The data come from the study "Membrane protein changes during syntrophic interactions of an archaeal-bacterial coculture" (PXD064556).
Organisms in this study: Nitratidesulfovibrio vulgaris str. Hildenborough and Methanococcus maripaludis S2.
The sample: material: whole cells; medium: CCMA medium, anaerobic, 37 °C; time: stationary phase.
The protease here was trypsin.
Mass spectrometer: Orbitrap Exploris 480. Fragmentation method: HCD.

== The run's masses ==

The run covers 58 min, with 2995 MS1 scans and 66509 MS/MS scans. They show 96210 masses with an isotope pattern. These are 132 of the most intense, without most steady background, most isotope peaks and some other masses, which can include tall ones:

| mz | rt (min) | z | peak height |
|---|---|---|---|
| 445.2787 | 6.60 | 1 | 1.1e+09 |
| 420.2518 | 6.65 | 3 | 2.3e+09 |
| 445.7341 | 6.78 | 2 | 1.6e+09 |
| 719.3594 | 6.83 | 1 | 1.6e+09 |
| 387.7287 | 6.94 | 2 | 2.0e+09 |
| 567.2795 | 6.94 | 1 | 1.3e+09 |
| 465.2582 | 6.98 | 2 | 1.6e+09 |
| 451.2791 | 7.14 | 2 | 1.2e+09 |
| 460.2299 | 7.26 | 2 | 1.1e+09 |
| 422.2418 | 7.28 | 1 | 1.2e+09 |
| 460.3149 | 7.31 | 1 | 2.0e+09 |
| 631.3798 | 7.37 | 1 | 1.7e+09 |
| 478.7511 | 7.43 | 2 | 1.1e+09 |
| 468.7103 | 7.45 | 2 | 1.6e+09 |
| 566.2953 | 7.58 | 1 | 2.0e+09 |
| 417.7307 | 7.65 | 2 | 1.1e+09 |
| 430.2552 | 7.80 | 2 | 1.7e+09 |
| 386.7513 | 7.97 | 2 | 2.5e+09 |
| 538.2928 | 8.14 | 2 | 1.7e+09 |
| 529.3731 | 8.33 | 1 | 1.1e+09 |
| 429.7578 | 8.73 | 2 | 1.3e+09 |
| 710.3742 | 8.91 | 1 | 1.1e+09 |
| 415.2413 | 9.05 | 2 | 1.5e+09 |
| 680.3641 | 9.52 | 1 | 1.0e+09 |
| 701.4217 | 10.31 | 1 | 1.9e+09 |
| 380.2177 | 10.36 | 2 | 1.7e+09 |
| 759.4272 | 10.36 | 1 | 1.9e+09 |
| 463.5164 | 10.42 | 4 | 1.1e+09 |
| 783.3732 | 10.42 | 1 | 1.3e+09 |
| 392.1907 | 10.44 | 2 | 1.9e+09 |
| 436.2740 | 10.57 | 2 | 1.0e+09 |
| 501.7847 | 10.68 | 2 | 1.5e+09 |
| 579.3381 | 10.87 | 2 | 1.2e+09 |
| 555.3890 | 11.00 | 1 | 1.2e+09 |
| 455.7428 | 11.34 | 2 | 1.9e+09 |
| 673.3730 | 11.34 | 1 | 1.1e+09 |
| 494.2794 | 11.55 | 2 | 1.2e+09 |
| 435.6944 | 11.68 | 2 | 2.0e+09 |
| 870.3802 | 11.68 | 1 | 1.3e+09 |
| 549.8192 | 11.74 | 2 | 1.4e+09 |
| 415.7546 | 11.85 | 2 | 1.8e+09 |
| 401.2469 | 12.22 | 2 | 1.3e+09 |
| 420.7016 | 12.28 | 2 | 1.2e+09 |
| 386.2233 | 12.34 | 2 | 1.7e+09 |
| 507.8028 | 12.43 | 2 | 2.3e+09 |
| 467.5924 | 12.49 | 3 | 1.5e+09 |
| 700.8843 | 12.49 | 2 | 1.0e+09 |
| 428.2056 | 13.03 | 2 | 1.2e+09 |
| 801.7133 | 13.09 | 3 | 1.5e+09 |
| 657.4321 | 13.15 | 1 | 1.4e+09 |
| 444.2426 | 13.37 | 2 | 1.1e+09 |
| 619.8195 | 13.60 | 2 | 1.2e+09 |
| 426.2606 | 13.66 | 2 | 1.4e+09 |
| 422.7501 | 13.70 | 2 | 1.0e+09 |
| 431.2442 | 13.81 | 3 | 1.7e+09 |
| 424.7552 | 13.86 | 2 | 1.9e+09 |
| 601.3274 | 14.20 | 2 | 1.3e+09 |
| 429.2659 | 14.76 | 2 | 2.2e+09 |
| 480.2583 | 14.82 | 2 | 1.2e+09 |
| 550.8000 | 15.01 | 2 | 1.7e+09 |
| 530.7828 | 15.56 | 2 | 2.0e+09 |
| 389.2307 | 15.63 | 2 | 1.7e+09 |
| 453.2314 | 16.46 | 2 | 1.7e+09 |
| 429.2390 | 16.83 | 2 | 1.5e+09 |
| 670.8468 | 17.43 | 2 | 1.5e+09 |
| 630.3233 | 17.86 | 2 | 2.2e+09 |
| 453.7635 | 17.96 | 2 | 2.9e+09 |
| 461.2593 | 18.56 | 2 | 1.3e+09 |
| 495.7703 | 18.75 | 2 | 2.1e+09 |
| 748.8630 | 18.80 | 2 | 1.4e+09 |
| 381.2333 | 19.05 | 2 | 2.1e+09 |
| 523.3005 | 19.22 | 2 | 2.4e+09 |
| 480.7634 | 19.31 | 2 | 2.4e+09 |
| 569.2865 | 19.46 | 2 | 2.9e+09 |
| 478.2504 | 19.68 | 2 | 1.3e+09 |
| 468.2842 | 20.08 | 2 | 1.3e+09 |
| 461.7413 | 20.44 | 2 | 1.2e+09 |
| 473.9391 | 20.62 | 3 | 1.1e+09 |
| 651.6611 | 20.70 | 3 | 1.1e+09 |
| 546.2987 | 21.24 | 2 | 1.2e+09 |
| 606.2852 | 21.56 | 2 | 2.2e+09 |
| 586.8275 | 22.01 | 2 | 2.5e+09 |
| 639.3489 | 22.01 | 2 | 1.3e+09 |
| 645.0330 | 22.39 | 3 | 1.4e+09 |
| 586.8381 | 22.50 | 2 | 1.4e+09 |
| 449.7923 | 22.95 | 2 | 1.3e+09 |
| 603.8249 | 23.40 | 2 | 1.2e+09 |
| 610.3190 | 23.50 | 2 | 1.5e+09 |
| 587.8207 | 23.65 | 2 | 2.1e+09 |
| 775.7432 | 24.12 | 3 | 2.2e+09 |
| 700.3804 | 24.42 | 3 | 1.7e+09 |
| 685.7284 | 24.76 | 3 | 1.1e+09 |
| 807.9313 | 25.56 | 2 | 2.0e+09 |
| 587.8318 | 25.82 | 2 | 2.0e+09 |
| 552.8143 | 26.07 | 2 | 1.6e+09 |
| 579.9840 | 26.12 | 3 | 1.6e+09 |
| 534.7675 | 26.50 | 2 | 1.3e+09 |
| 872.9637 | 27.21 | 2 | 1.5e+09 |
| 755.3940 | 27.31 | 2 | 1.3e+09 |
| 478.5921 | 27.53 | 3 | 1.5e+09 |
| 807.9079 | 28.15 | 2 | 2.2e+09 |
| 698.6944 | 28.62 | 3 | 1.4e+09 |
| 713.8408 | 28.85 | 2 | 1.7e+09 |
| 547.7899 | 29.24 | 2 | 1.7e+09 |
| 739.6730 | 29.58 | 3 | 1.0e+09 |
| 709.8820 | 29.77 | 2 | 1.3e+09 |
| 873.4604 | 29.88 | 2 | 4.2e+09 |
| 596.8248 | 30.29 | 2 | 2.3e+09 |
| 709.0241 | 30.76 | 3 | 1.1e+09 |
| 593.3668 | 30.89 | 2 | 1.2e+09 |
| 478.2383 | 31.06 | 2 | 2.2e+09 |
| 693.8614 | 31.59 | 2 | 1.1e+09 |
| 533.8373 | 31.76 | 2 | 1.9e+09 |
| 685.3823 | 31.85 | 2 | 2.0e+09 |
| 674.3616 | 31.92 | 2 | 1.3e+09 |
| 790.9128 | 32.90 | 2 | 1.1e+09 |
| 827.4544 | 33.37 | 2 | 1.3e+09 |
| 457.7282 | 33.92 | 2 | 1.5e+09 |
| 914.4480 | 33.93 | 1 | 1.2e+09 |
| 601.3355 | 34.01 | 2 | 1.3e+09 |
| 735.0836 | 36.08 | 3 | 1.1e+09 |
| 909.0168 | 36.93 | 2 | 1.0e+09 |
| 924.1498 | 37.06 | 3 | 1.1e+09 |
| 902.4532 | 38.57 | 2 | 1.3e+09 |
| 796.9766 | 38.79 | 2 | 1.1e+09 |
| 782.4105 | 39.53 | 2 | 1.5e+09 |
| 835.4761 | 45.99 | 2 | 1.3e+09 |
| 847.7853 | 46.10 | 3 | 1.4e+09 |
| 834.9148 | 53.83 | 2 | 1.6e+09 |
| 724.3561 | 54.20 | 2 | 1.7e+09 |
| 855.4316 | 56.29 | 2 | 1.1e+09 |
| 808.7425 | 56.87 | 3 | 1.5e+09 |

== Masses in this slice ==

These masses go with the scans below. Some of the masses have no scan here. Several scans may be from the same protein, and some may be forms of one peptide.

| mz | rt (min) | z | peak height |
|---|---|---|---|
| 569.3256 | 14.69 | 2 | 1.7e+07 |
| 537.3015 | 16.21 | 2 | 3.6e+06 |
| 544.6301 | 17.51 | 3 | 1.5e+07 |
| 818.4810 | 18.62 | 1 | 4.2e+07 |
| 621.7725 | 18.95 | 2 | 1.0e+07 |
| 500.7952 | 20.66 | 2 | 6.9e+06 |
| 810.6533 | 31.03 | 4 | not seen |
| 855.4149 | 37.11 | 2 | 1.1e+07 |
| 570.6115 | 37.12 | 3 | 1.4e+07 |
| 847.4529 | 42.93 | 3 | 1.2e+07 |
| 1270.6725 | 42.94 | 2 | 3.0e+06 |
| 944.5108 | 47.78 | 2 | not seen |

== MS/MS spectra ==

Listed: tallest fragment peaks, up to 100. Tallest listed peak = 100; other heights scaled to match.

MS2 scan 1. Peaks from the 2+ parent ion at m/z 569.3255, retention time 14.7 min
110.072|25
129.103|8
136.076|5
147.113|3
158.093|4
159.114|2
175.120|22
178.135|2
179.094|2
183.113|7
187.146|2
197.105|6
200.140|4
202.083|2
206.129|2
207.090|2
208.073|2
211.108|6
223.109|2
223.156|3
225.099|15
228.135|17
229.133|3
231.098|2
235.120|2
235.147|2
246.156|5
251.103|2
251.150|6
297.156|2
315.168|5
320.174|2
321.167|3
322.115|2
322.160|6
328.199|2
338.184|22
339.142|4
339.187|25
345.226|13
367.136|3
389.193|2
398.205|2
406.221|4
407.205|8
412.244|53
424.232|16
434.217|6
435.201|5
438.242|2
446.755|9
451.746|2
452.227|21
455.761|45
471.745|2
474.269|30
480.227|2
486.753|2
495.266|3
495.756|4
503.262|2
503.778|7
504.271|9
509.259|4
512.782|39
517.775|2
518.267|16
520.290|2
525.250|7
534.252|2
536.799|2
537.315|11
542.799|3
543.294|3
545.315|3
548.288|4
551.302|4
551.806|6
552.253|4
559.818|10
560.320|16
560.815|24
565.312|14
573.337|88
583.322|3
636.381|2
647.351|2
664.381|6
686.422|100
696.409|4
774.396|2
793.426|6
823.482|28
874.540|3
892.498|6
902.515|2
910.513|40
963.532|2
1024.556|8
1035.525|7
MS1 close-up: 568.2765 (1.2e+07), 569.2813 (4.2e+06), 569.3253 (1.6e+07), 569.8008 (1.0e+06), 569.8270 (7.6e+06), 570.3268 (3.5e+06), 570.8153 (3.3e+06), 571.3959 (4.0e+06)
Labelled peaks:
* 110.07 = H immonium
* 158.09 = y1-NH3+
* 175.12 = y1+
* 197.11 = int(SH-CO)
* 200.14 = a2+
* 202.08 = int(NS)
* 207.09 = int(SH-H2O)
* 211.11 = b2-NH3+
* 223.16 = int(HL-CO)
* 225.10 = int(SH)
* 228.14 = b2+
* 229.13 = y2-NH3+
* 246.16 = y2+
* 251.15 = int(HL)
* 297.16 = b3-H2O+
* 315.17 = b3+
* 320.17 = int(SHL-H2O)
* 328.20 = y3-NH3+
* 338.18 = int(SHL)
* 339.14 = int(NSH)
* 345.23 = y3+
* 412.24 = y7++
* 424.23 = a4+
* 434.22 = b4-H2O+
* 435.20 = b4-NH3+
* 446.76 = b8++
* 452.23 = b4+
* 455.76 = y8++
* 474.27 = y4+
* 503.78 = y9-H2O++
* 504.27 = y9-NH3++
* 512.78 = y9++
* 537.32 = a5+
* 548.29 = b5-NH3+
* 560.32 = p-H2O++
* 560.82 = p-NH3++
* 565.31 = b5+
* 573.34 = y5+
* 636.38 = a6+
* 647.35 = b6-NH3+
* 664.38 = b6+
* 686.42 = y6+
* 793.43 = b7+
* 823.48 = y7+
* 892.50 = b8+
* 910.51 = y8+
* 963.53 = b9+
* 1024.56 = y9+
Leading candidate: LNSHLVEVAR (99%)
Source protein: Flavodoxin-like fold domain protein (DVU_3135, Q726H3, Nitratidesulfovibrio vulgaris)

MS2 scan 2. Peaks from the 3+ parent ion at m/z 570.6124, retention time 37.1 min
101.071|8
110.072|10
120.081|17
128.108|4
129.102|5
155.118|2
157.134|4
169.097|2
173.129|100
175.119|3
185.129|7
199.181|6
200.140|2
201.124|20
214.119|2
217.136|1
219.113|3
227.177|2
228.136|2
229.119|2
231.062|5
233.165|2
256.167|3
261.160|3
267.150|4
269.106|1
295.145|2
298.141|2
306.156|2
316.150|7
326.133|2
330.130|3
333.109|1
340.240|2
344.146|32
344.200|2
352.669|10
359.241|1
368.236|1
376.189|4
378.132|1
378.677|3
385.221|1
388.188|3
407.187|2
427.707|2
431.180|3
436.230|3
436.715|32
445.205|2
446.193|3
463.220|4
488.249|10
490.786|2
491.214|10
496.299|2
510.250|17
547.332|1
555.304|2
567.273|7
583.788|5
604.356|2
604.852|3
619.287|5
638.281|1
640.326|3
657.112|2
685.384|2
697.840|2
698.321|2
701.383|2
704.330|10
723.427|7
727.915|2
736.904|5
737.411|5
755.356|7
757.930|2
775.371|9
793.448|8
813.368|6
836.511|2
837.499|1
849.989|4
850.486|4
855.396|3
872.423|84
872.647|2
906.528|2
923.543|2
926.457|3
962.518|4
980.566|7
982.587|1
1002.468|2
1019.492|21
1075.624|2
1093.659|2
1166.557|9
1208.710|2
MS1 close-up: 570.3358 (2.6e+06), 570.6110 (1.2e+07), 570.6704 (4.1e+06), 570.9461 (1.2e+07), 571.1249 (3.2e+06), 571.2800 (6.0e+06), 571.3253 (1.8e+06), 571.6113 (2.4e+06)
Labelled peaks:
* 110.07 = H immonium
* 120.08 = F immonium
* 169.10 = int(PA)
* 173.13 = a2+
* 175.12 = y1+
* 201.12 = b2+
* 229.12 = int(DL)
* 231.06 = int(DD)
* 233.17 = int(LF-CO)
* 261.16 = int(LF)
* 267.15 = int(FF-CO)
* 269.11 = int(HM)
* 295.15 = int(FF)
* 298.14 = b3-H2O+
* 306.16 = int(PAH)
* 316.15 = b3+
* 330.13 = int(VDD)
* 344.15 = int(DDL)
* 352.67 = y5++
* 376.19 = int(DLF)
* 388.19 = y6++
* 431.18 = b4+
* 436.23 = y3+
* 436.72 = y7++
* 491.21 = int(DDLF)
* 510.25 = y8++
* 567.27 = y4+
* 583.79 = y9++
* 640.33 = y10++
* 697.84 = y11++
* 704.33 = y5+
* 755.36 = y12++
* 775.37 = y6+
* 855.40 = y7-NH3+
* 872.42 = y7+
* 1002.47 = y8-NH3+
* 1019.49 = y8+
* 1166.56 = y9+
Leading candidate: TVDDLFFPAHMNFR (99%)
Source protein: Flavodoxin-like fold domain protein (DVU_3135, Q726H3, Nitratidesulfovibrio vulgaris)
Likely co-fragmented peptide: LAAFVNLGSLGGLHALR, 3+, precursor 570.34. Ions: b2+ 185.13, b3+ 256.17, y3+ 359.24, y4+ 496.30, y7+ 723.43, y8+ 836.51, y9+ 923.54, y10+ 980.57, y11+ 1093.66

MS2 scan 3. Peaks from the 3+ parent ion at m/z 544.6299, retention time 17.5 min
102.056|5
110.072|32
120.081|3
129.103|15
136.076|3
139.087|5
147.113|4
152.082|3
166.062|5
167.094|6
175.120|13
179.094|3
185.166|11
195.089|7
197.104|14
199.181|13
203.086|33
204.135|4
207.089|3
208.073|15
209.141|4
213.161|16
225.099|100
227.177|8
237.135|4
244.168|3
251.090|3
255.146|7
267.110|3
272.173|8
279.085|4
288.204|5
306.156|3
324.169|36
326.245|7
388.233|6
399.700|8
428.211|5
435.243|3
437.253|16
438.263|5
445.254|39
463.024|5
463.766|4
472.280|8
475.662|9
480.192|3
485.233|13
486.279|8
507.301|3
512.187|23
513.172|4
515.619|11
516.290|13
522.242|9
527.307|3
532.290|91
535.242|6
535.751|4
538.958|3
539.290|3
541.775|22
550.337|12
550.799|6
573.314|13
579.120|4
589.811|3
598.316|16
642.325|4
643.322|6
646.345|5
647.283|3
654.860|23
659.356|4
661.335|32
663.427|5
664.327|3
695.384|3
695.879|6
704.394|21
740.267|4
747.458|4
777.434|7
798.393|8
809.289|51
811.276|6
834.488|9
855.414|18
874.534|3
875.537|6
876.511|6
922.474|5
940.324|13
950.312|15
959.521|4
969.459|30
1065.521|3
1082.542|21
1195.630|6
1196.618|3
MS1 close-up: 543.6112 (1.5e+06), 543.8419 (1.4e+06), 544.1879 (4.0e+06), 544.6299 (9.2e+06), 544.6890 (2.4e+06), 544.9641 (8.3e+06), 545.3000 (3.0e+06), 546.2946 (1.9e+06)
Labelled peaks:
* 102.06 = E immonium
* 110.07 = H immonium
* 136.08 = Y immonium
* 167.09 = int(GH-CO)
* 175.12 = y1+
* 185.17 = int(VL-CO)
* 195.09 = int(GH)
* 197.10 = a2+
* 199.18 = int(LI-CO)
* 207.09 = b2-H2O+
* 209.14 = int(HV-CO)
* 213.16 = int(VL)
* 225.10 = b2+
* 227.18 = int(LI)
* 237.14 = int(HV)
* 255.15 = y2-NH3+
* 267.11 = int(HE)
* 272.17 = y2+
* 306.16 = b3-H2O+
* 324.17 = b3+
* 326.25 = int(VLI)
* 399.70 = y6++
* 428.21 = y7++
* 437.25 = b4+
* 485.23 = y8++
* 486.28 = b9++
* 515.62 = y13+++
* 532.29 = y4+
* 538.96 = p-NH3+++
* 539.29 = p-NH3+++ 13C
* 541.78 = y9++
* 550.34 = b5+
* 550.80 = b10++
* 598.32 = y10++
* 643.32 = y5-H2O+
* 646.35 = y11-NH3++
* 654.86 = y11++
* 661.34 = y5+
* 663.43 = b6+
* 695.38 = y12-H2O++
* 695.88 = y12-NH3++
* 704.39 = y12++
* 798.39 = y6+
* 834.49 = b8+
* 855.41 = y7+
* 969.46 = y8+
* 1065.52 = y9-NH3+
* 1082.54 = y9+
* 1195.63 = y10+
Leading candidate: SHVLIINGHEPYPR (99%)
Source protein: Flavodoxin-like fold domain protein (DVU_3135, Q726H3, Nitratidesulfovibrio vulgaris)

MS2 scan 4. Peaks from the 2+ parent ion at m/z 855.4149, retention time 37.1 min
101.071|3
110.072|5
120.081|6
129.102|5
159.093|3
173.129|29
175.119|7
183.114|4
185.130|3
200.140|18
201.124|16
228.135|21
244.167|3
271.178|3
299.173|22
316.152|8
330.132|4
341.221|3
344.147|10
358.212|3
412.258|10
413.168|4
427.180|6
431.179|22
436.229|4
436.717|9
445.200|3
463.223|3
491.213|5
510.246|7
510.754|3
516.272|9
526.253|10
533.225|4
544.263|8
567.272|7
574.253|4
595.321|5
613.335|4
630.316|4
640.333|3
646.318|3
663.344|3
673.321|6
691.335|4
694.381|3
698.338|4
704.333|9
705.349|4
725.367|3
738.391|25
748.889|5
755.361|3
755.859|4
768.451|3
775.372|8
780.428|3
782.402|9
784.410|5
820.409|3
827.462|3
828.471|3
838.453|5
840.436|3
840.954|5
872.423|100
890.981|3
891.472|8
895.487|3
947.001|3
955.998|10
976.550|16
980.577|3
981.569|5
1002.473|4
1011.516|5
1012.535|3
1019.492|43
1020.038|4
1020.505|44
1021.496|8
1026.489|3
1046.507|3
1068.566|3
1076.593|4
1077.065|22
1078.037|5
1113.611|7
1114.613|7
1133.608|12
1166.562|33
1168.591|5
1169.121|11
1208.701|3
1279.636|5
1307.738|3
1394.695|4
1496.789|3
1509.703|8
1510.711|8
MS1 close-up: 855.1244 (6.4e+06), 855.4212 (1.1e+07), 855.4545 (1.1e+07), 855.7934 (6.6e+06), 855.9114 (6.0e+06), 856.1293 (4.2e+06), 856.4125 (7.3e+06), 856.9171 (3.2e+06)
The same neutral mass as scan 2, in a different charge state and at about the same time. The peaks in common include scan 2's y6+, y7+, y7++, y8+, y8++, y9+, y10++ and y12++.
Labelled peaks:
* 110.07 = H immonium
* 120.08 = F immonium
* 173.13 = a2+
* 175.12 = y1+
* 183.11 = b2-H2O+
* 201.12 = b2+
* 316.15 = b3+
* 330.13 = int(VDD)
* 344.15 = int(DDL)
* 413.17 = b4-H2O+
* 431.18 = b4+
* 436.23 = y3+
* 436.72 = y7++
* 491.21 = int(DDLF)
* 510.25 = y8++
* 516.27 = a5+
* 526.25 = b5-H2O+
* 544.26 = b5+
* 567.27 = y4+
* 640.33 = y10++
* 673.32 = b6-H2O+
* 691.34 = b6+
* 704.33 = y5+
* 755.36 = y12++
* 755.86 = y12++ 13C
* 775.37 = y6+
* 872.42 = y7+
* 1002.47 = y8-NH3+
* 1019.49 = y8+
* 1166.56 = y9+
* 1279.64 = y10+
* 1509.70 = y12+
* 1510.71 = y12+ 13C
Leading candidate: TVDDLFFPAHMNFR (99%)
Source protein: Flavodoxin-like fold domain protein (DVU_3135, Q726H3, Nitratidesulfovibrio vulgaris)
Likely co-fragmented peptide: NLALLEETLASTGHHPVYVELTR, 3+, precursor 855.12. Ions: b2+ 228.14, b3+ 299.17, b4+ 412.26, y6+ 780.43, y8+ 976.55, y9+ 1113.61

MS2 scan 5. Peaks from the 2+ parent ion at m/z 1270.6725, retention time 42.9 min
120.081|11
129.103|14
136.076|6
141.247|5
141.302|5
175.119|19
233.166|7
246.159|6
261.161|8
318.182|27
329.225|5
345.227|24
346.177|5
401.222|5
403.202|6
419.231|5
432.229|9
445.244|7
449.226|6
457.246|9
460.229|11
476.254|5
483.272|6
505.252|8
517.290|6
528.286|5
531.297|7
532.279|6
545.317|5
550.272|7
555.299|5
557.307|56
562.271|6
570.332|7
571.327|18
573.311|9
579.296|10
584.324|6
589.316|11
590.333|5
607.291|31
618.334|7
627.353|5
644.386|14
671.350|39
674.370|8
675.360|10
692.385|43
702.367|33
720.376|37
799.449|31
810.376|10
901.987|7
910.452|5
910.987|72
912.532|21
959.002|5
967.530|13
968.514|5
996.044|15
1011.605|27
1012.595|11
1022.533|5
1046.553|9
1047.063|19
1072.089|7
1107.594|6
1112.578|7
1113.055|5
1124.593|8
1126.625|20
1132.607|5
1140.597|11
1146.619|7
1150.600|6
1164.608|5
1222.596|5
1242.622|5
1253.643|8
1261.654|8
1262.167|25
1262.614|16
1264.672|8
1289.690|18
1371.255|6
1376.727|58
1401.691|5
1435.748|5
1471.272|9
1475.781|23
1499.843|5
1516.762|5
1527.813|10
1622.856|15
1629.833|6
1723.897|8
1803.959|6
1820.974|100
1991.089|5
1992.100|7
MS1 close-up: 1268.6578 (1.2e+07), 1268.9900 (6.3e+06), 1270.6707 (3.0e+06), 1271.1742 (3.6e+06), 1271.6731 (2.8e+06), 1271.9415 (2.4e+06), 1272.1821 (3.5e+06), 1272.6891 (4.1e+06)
Labelled peaks:
* 120.08 = F immonium
* 136.08 = Y immonium
* 175.12 = y1+
* 233.17 = a2+
* 246.16 = y2+
* 261.16 = b2+
* 318.18 = b3+
* 345.23 = y3+
* 346.18 = int(PTF)
* 403.20 = int(LGMT)
* 445.24 = int(PTFV)
* 449.23 = b4+
* 532.28 = int(PTFVS)
* 550.27 = b5+
* 557.31 = y5+
* 579.30 = a6+
* 607.29 = b6+
* 671.35 = y6+
* 692.39 = a7+
* 702.37 = b7-H2O+
* 720.38 = b7+
* 799.45 = y7+
* 901.99 = y16-H2O++
* 910.99 = y16++
* 912.53 = y8+
* 959.00 = y17-NH3++
* 967.53 = y17++
* 996.04 = y18++
* 1011.61 = y9+
* 1046.55 = y19++
* 1047.06 = y19++ 13C
* 1126.63 = y10+
* 1140.60 = y21++
* 1146.62 = b11-H2O+
* 1164.61 = b11+
* 1261.65 = p-H2O++
* 1262.17 = p-NH3++
* 1289.69 = y11+
* 1376.73 = y12+
* 1475.78 = y13+
* 1622.86 = y14+
* 1723.90 = y15+
* 1803.96 = y16-NH3+
* 1820.97 = y16+
* 1991.09 = y18+
* 1992.10 = y18+ 13C
Leading candidate: FLGMTGLPTFVSYDVIKNPDVAR (99%)
Source protein: Flavodoxin-like fold domain protein (DVU_3135, Q726H3, Nitratidesulfovibrio vulgaris)

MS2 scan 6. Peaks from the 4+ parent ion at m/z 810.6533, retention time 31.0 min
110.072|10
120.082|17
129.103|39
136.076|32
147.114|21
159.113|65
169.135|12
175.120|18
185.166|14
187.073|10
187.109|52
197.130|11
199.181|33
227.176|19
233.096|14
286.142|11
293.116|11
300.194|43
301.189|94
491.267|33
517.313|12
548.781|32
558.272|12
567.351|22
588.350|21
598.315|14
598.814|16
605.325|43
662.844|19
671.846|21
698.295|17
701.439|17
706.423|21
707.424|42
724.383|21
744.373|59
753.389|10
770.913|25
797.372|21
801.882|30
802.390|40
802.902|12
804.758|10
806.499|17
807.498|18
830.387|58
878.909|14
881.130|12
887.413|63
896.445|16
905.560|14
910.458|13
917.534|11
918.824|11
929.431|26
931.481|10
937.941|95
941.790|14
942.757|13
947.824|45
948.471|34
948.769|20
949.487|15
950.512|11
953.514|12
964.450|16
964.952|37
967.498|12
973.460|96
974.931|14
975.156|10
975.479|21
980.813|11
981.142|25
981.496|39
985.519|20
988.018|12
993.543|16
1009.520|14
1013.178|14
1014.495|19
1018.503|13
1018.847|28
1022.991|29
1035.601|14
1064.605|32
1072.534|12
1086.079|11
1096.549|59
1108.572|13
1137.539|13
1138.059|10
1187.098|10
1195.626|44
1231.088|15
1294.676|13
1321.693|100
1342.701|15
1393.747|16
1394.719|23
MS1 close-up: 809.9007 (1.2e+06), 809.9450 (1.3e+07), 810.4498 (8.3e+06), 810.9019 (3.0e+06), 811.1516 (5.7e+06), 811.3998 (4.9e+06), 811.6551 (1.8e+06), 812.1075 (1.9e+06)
Labelled peaks:
* 110.07 = H immonium
* 136.08 = Y immonium
* 159.11 = a2+
* 175.12 = y1+
* 187.07 = int(DA)
* 187.11 = b2+
* 300.19 = b3+
* 491.27 = y8++
* 548.78 = b11++
* 567.35 = y4+
* 598.32 = b12++
* 598.81 = b12++ 13C
* 605.33 = y10++
* 662.84 = y11++
* 744.37 = y12++
* 801.88 = y13++
* 802.39 = y13++ 13C
* 830.39 = y14++
* 878.91 = y15-NH3++
* 887.41 = y15++
* 929.43 = y16-NH3++
* 937.94 = y16++
* 949.49 = b10-H2O+
* 964.45 = y17-H2O++
* 964.95 = y17-NH3++
* 967.50 = b10+
* 973.46 = y17++
* 980.81 = y27+++
* 981.14 = y27+++ 13C
* 1014.50 = y18-NH3++
* 1018.50 = y28+++
* 1022.99 = y18++
* 1072.53 = b21++
* 1096.55 = b11+
* 1195.63 = b12+
* 1294.68 = b13+
Leading candidate: SVLVGMGHSVEVVATNGDYDIDAEVDRHVR (99%)
Source protein: Flavodoxin-like fold domain protein (DVU_3135, Q726H3, Nitratidesulfovibrio vulgaris)

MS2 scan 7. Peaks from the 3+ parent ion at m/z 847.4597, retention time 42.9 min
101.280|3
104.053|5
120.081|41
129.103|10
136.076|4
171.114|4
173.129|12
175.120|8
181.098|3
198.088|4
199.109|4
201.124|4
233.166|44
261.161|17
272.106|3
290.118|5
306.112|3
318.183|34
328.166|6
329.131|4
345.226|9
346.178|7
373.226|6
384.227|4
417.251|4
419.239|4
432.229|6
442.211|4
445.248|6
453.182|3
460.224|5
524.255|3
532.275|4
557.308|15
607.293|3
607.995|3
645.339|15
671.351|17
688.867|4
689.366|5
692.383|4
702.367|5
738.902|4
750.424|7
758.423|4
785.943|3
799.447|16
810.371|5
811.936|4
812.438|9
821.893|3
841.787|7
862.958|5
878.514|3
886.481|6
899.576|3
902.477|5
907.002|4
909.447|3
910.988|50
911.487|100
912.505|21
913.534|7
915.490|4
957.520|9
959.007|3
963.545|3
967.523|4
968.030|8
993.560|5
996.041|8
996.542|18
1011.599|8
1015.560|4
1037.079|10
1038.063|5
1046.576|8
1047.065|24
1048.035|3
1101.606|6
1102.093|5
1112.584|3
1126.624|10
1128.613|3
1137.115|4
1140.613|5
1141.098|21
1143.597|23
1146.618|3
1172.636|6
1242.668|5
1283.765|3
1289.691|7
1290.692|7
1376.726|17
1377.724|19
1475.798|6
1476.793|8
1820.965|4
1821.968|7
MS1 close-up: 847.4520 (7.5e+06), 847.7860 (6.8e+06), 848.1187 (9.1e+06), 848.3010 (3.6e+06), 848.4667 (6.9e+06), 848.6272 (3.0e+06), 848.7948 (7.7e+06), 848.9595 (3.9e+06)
Same neutral mass as scan 5, at another charge and at about the same time. Shared peaks include that scan's y10+, y11+, y12+, y13+, y16+, y16++, y17++ and y18++.
Labelled peaks:
* 104.05 = M immonium
* 120.08 = F immonium
* 136.08 = Y immonium
* 171.11 = int(LG)
* 175.12 = y1+
* 181.10 = int(PT-H2O)
* 199.11 = int(PT)
* 233.17 = a2+
* 261.16 = b2+
* 272.11 = int(GMT-H2O)
* 290.12 = int(GMT)
* 318.18 = b3+
* 328.17 = int(PTF-H2O)
* 345.23 = y3+
* 346.18 = int(PTF)
* 445.25 = int(PTFV)
* 557.31 = y5+
* 607.29 = b6+
* 671.35 = y6+
* 688.87 = y12++
* 689.37 = y12++ 13C
* 702.37 = b7-H2O+
* 799.45 = y7+
* 811.94 = y14++
* 902.48 = y16-NH3++
* 910.99 = y16++
* 911.49 = y16++ 13C
* 959.01 = y17-NH3++
* 967.52 = y17++
* 968.03 = y17++ 13C
* 996.04 = y18++
* 996.54 = y18++ 13C
* 1011.60 = y9+
* 1126.62 = y10+
* 1146.62 = b11-H2O+
* 1289.69 = y11+
* 1290.69 = y11+ 13C
* 1376.73 = y12+
* 1377.72 = y12+ 13C
* 1475.80 = y13+
* 1476.79 = y13+ 13C
* 1820.97 = y16+
* 1821.97 = y16+ 13C
Leading candidate: FLGMTGLPTFVSYDVIKNPDVAR (90%)
Source protein: Flavodoxin-like fold domain protein (DVU_3135, Q726H3, Nitratidesulfovibrio vulgaris)
Likely co-fragmented peptide: GTM(+15.99)FVWAQIPEPFR, 2+, precursor 847.93. Ions: b3+ 306.11, y3+ 419.24, b4+ 453.18, y5+ 645.34, y6+ 758.42, y7+ 886.48, y8+ 957.52, y9+ 1143.60, y10+ 1242.67

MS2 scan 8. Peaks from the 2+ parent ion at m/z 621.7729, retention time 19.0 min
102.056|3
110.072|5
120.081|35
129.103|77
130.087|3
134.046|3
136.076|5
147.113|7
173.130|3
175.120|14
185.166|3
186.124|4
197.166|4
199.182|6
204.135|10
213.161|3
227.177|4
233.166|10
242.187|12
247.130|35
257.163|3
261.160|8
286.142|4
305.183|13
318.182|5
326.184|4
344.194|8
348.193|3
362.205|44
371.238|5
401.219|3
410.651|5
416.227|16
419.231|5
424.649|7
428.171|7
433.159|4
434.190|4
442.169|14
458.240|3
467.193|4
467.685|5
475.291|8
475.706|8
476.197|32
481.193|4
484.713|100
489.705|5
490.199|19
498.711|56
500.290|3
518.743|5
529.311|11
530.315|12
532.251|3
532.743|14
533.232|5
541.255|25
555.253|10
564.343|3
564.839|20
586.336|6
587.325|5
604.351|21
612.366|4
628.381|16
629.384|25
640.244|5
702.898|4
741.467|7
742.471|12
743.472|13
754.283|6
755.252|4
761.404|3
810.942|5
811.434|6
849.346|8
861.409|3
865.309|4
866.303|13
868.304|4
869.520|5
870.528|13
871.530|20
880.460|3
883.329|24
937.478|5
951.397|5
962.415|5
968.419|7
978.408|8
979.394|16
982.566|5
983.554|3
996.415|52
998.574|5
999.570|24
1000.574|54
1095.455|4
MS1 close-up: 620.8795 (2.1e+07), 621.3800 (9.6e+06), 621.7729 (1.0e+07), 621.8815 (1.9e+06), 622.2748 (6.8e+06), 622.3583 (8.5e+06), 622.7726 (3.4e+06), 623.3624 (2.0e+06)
Labelled peaks: no ion series assigned
Leading candidate: no confident match
Several fragments fit a peptide of similar m/z: LKEQIVLPSGR, 2+, precursor 620.38. Ions: y1+ 175.12, b2+ 242.19, y4+ 416.23, y5+ 529.31, y6+ 628.38, y7+ 741.47, y8+ 869.52

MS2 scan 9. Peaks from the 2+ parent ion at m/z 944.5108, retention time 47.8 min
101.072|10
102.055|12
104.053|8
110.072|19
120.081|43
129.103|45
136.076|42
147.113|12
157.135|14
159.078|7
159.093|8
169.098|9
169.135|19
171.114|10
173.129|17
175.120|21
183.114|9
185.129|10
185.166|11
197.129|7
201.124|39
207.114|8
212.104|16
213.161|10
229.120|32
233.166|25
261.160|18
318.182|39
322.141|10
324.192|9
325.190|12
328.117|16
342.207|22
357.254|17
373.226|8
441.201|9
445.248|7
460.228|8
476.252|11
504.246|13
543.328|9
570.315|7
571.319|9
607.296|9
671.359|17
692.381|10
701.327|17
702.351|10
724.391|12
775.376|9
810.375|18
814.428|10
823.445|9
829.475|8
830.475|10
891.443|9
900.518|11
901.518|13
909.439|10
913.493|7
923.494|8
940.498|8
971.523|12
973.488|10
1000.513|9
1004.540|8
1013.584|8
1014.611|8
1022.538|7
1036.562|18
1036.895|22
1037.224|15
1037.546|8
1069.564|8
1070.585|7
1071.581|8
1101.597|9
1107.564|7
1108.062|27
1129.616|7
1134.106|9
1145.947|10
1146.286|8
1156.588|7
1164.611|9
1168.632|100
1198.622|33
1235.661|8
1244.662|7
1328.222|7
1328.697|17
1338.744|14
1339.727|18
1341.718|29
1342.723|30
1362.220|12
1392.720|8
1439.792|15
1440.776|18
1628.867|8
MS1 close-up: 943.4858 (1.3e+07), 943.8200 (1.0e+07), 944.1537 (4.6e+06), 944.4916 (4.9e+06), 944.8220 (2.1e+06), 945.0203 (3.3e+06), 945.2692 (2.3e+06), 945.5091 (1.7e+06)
Compared with scan 5, this peptide measures about 652.32 Da lighter. Shared peaks include scan 5's b2+, b3+, b6+ and b11+. Shifted by that mass, divided by the ion's charge: that scan's y12+ to 724.39 (y6+ here), y15+ to 1071.58 (y9+ here), y16+ to 1168.63 (y10+ here), y18+ to 1338.74 (y12+ here), y21++ to 814.43 (y15++ here).
Labelled peaks:
* 104.05 = M immonium
* 120.08 = F immonium
* 129.10 = y1-H2O+
* 136.08 = Y immonium
* 147.11 = y1+
* 233.17 = a2+
* 261.16 = b2+
* 318.18 = b3+
* 445.25 = int(PTFV)
* 607.30 = b6+
* 724.39 = y6+
* 814.43 = y15++
* 1071.58 = y9+
* 1164.61 = b11+
* 1168.63 = y10+
* 1338.74 = y12+
* 1439.79 = y13+
Leading candidate: FLGMTGLPTFVSYDVIK (99%)
Source protein: Flavodoxin-like fold domain protein (DVU_3135, Q726H3, Nitratidesulfovibrio vulgaris)

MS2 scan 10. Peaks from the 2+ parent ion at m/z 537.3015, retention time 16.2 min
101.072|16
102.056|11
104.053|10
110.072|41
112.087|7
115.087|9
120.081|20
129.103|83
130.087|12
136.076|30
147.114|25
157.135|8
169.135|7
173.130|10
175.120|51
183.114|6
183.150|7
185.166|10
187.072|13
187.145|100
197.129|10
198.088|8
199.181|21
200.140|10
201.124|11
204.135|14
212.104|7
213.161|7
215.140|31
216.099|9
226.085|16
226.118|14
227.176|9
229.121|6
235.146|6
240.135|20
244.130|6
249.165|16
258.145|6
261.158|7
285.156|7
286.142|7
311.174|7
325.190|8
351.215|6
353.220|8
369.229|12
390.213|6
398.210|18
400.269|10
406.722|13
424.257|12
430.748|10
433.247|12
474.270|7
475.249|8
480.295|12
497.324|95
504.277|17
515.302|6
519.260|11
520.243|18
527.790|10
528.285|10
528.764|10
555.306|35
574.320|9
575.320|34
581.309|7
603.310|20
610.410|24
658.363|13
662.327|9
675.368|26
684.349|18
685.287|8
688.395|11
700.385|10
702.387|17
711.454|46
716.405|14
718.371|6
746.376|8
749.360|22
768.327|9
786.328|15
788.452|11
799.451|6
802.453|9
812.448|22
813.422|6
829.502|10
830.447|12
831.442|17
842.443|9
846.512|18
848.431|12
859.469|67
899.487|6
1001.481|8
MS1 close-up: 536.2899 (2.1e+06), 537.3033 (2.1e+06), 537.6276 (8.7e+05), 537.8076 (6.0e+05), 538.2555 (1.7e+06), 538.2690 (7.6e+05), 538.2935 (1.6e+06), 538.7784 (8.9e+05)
Labelled peaks: no ion series assigned
Leading candidate: not identified

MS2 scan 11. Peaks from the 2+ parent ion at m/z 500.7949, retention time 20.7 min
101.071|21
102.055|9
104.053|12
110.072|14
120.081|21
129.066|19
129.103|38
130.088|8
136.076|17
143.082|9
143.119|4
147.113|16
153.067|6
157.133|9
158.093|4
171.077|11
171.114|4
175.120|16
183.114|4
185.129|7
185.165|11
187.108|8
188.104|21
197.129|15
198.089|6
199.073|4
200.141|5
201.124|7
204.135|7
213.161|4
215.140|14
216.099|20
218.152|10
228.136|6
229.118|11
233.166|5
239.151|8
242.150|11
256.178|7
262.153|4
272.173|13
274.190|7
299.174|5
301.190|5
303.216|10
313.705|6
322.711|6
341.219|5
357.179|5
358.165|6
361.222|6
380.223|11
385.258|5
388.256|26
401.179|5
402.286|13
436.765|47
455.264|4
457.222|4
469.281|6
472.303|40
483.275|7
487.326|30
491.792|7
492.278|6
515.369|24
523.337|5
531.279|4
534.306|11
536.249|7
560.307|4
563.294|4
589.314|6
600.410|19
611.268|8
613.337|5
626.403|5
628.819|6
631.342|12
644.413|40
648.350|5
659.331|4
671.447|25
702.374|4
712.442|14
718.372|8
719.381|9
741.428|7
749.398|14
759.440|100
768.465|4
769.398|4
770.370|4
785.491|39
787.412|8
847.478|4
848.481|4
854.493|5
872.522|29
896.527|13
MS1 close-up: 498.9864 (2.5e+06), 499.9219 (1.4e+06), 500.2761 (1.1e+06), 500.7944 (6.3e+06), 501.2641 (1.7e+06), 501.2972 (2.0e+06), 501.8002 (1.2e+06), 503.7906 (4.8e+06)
Labelled peaks:
* 129.10 = y1-H2O+
* 130.09 = y1-NH3+
* 147.11 = y1+
* 188.10 = a2+
* 198.09 = b2-H2O+
* 199.07 = b2-NH3+
* 200.14 = y2-H2O+
* 201.12 = y2-NH3+
* 216.10 = b2+
* 218.15 = y2+
* 299.17 = int(NAL)
* 341.22 = int(ALVG)
* 388.26 = y4+
* 401.18 = b4+
* 487.33 = y5+
* 491.79 = p-H2O++
* 492.28 = p-NH3++
* 600.41 = y6+
* 613.34 = b6+
* 671.45 = y7+
* 768.47 = y8-NH3+
* 785.49 = y8+
Leading candidate: NTNALVGLAK (99%)
Source protein: HDIG domain protein (DVU_0491, Q72ES8, Nitratidesulfovibrio vulgaris)
Likely co-fragmented peptide: GALDELVRK, 2+, precursor 500.79. Ions: b2+ 129.07, b3+ 242.15, y2+ 303.22, b4+ 357.18, y3+ 402.29, y4+ 515.37, y5+ 644.41, y6+ 759.44, y7+ 872.52

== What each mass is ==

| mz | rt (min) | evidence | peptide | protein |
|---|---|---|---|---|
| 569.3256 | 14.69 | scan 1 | LNSHLVEVAR | Flavodoxin-like fold domain protein (Q726H3) |
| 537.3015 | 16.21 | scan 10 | unknown | - |
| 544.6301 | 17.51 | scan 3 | SHVLIINGHEPYPR | Flavodoxin-like fold domain protein (Q726H3) |
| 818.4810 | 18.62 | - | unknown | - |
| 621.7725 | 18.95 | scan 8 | unknown | - |
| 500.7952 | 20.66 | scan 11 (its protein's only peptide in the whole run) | NTNALVGLAK | HDIG domain protein (Q72ES8) (rests on one peptide) |
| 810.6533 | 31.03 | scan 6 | SVLVGMGHSVEVVATNGDYDIDAEVDRHVR | Flavodoxin-like fold domain protein (Q726H3) |
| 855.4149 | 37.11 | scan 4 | TVDDLFFPAHMNFR | Flavodoxin-like fold domain protein (Q726H3) |
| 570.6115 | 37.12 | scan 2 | TVDDLFFPAHMNFR | Flavodoxin-like fold domain protein (Q726H3) |
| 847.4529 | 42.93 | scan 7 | FLGMTGLPTFVSYDVIKNPDVAR | Flavodoxin-like fold domain protein (Q726H3) |
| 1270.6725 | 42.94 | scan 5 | FLGMTGLPTFVSYDVIKNPDVAR | Flavodoxin-like fold domain protein (Q726H3) |
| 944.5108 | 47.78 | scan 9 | FLGMTGLPTFVSYDVIK | Flavodoxin-like fold domain protein (Q726H3) |

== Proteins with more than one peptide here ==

- Scans 1, 2, 3, 4, 5, 6, 7 and 9: 6 peptides of Flavodoxin-like fold domain protein (DVU_3135, Q726H3, Nitratidesulfovibrio vulgaris). These scans cover residues 2-15, 20-59 and 145-181 of its 202 residues.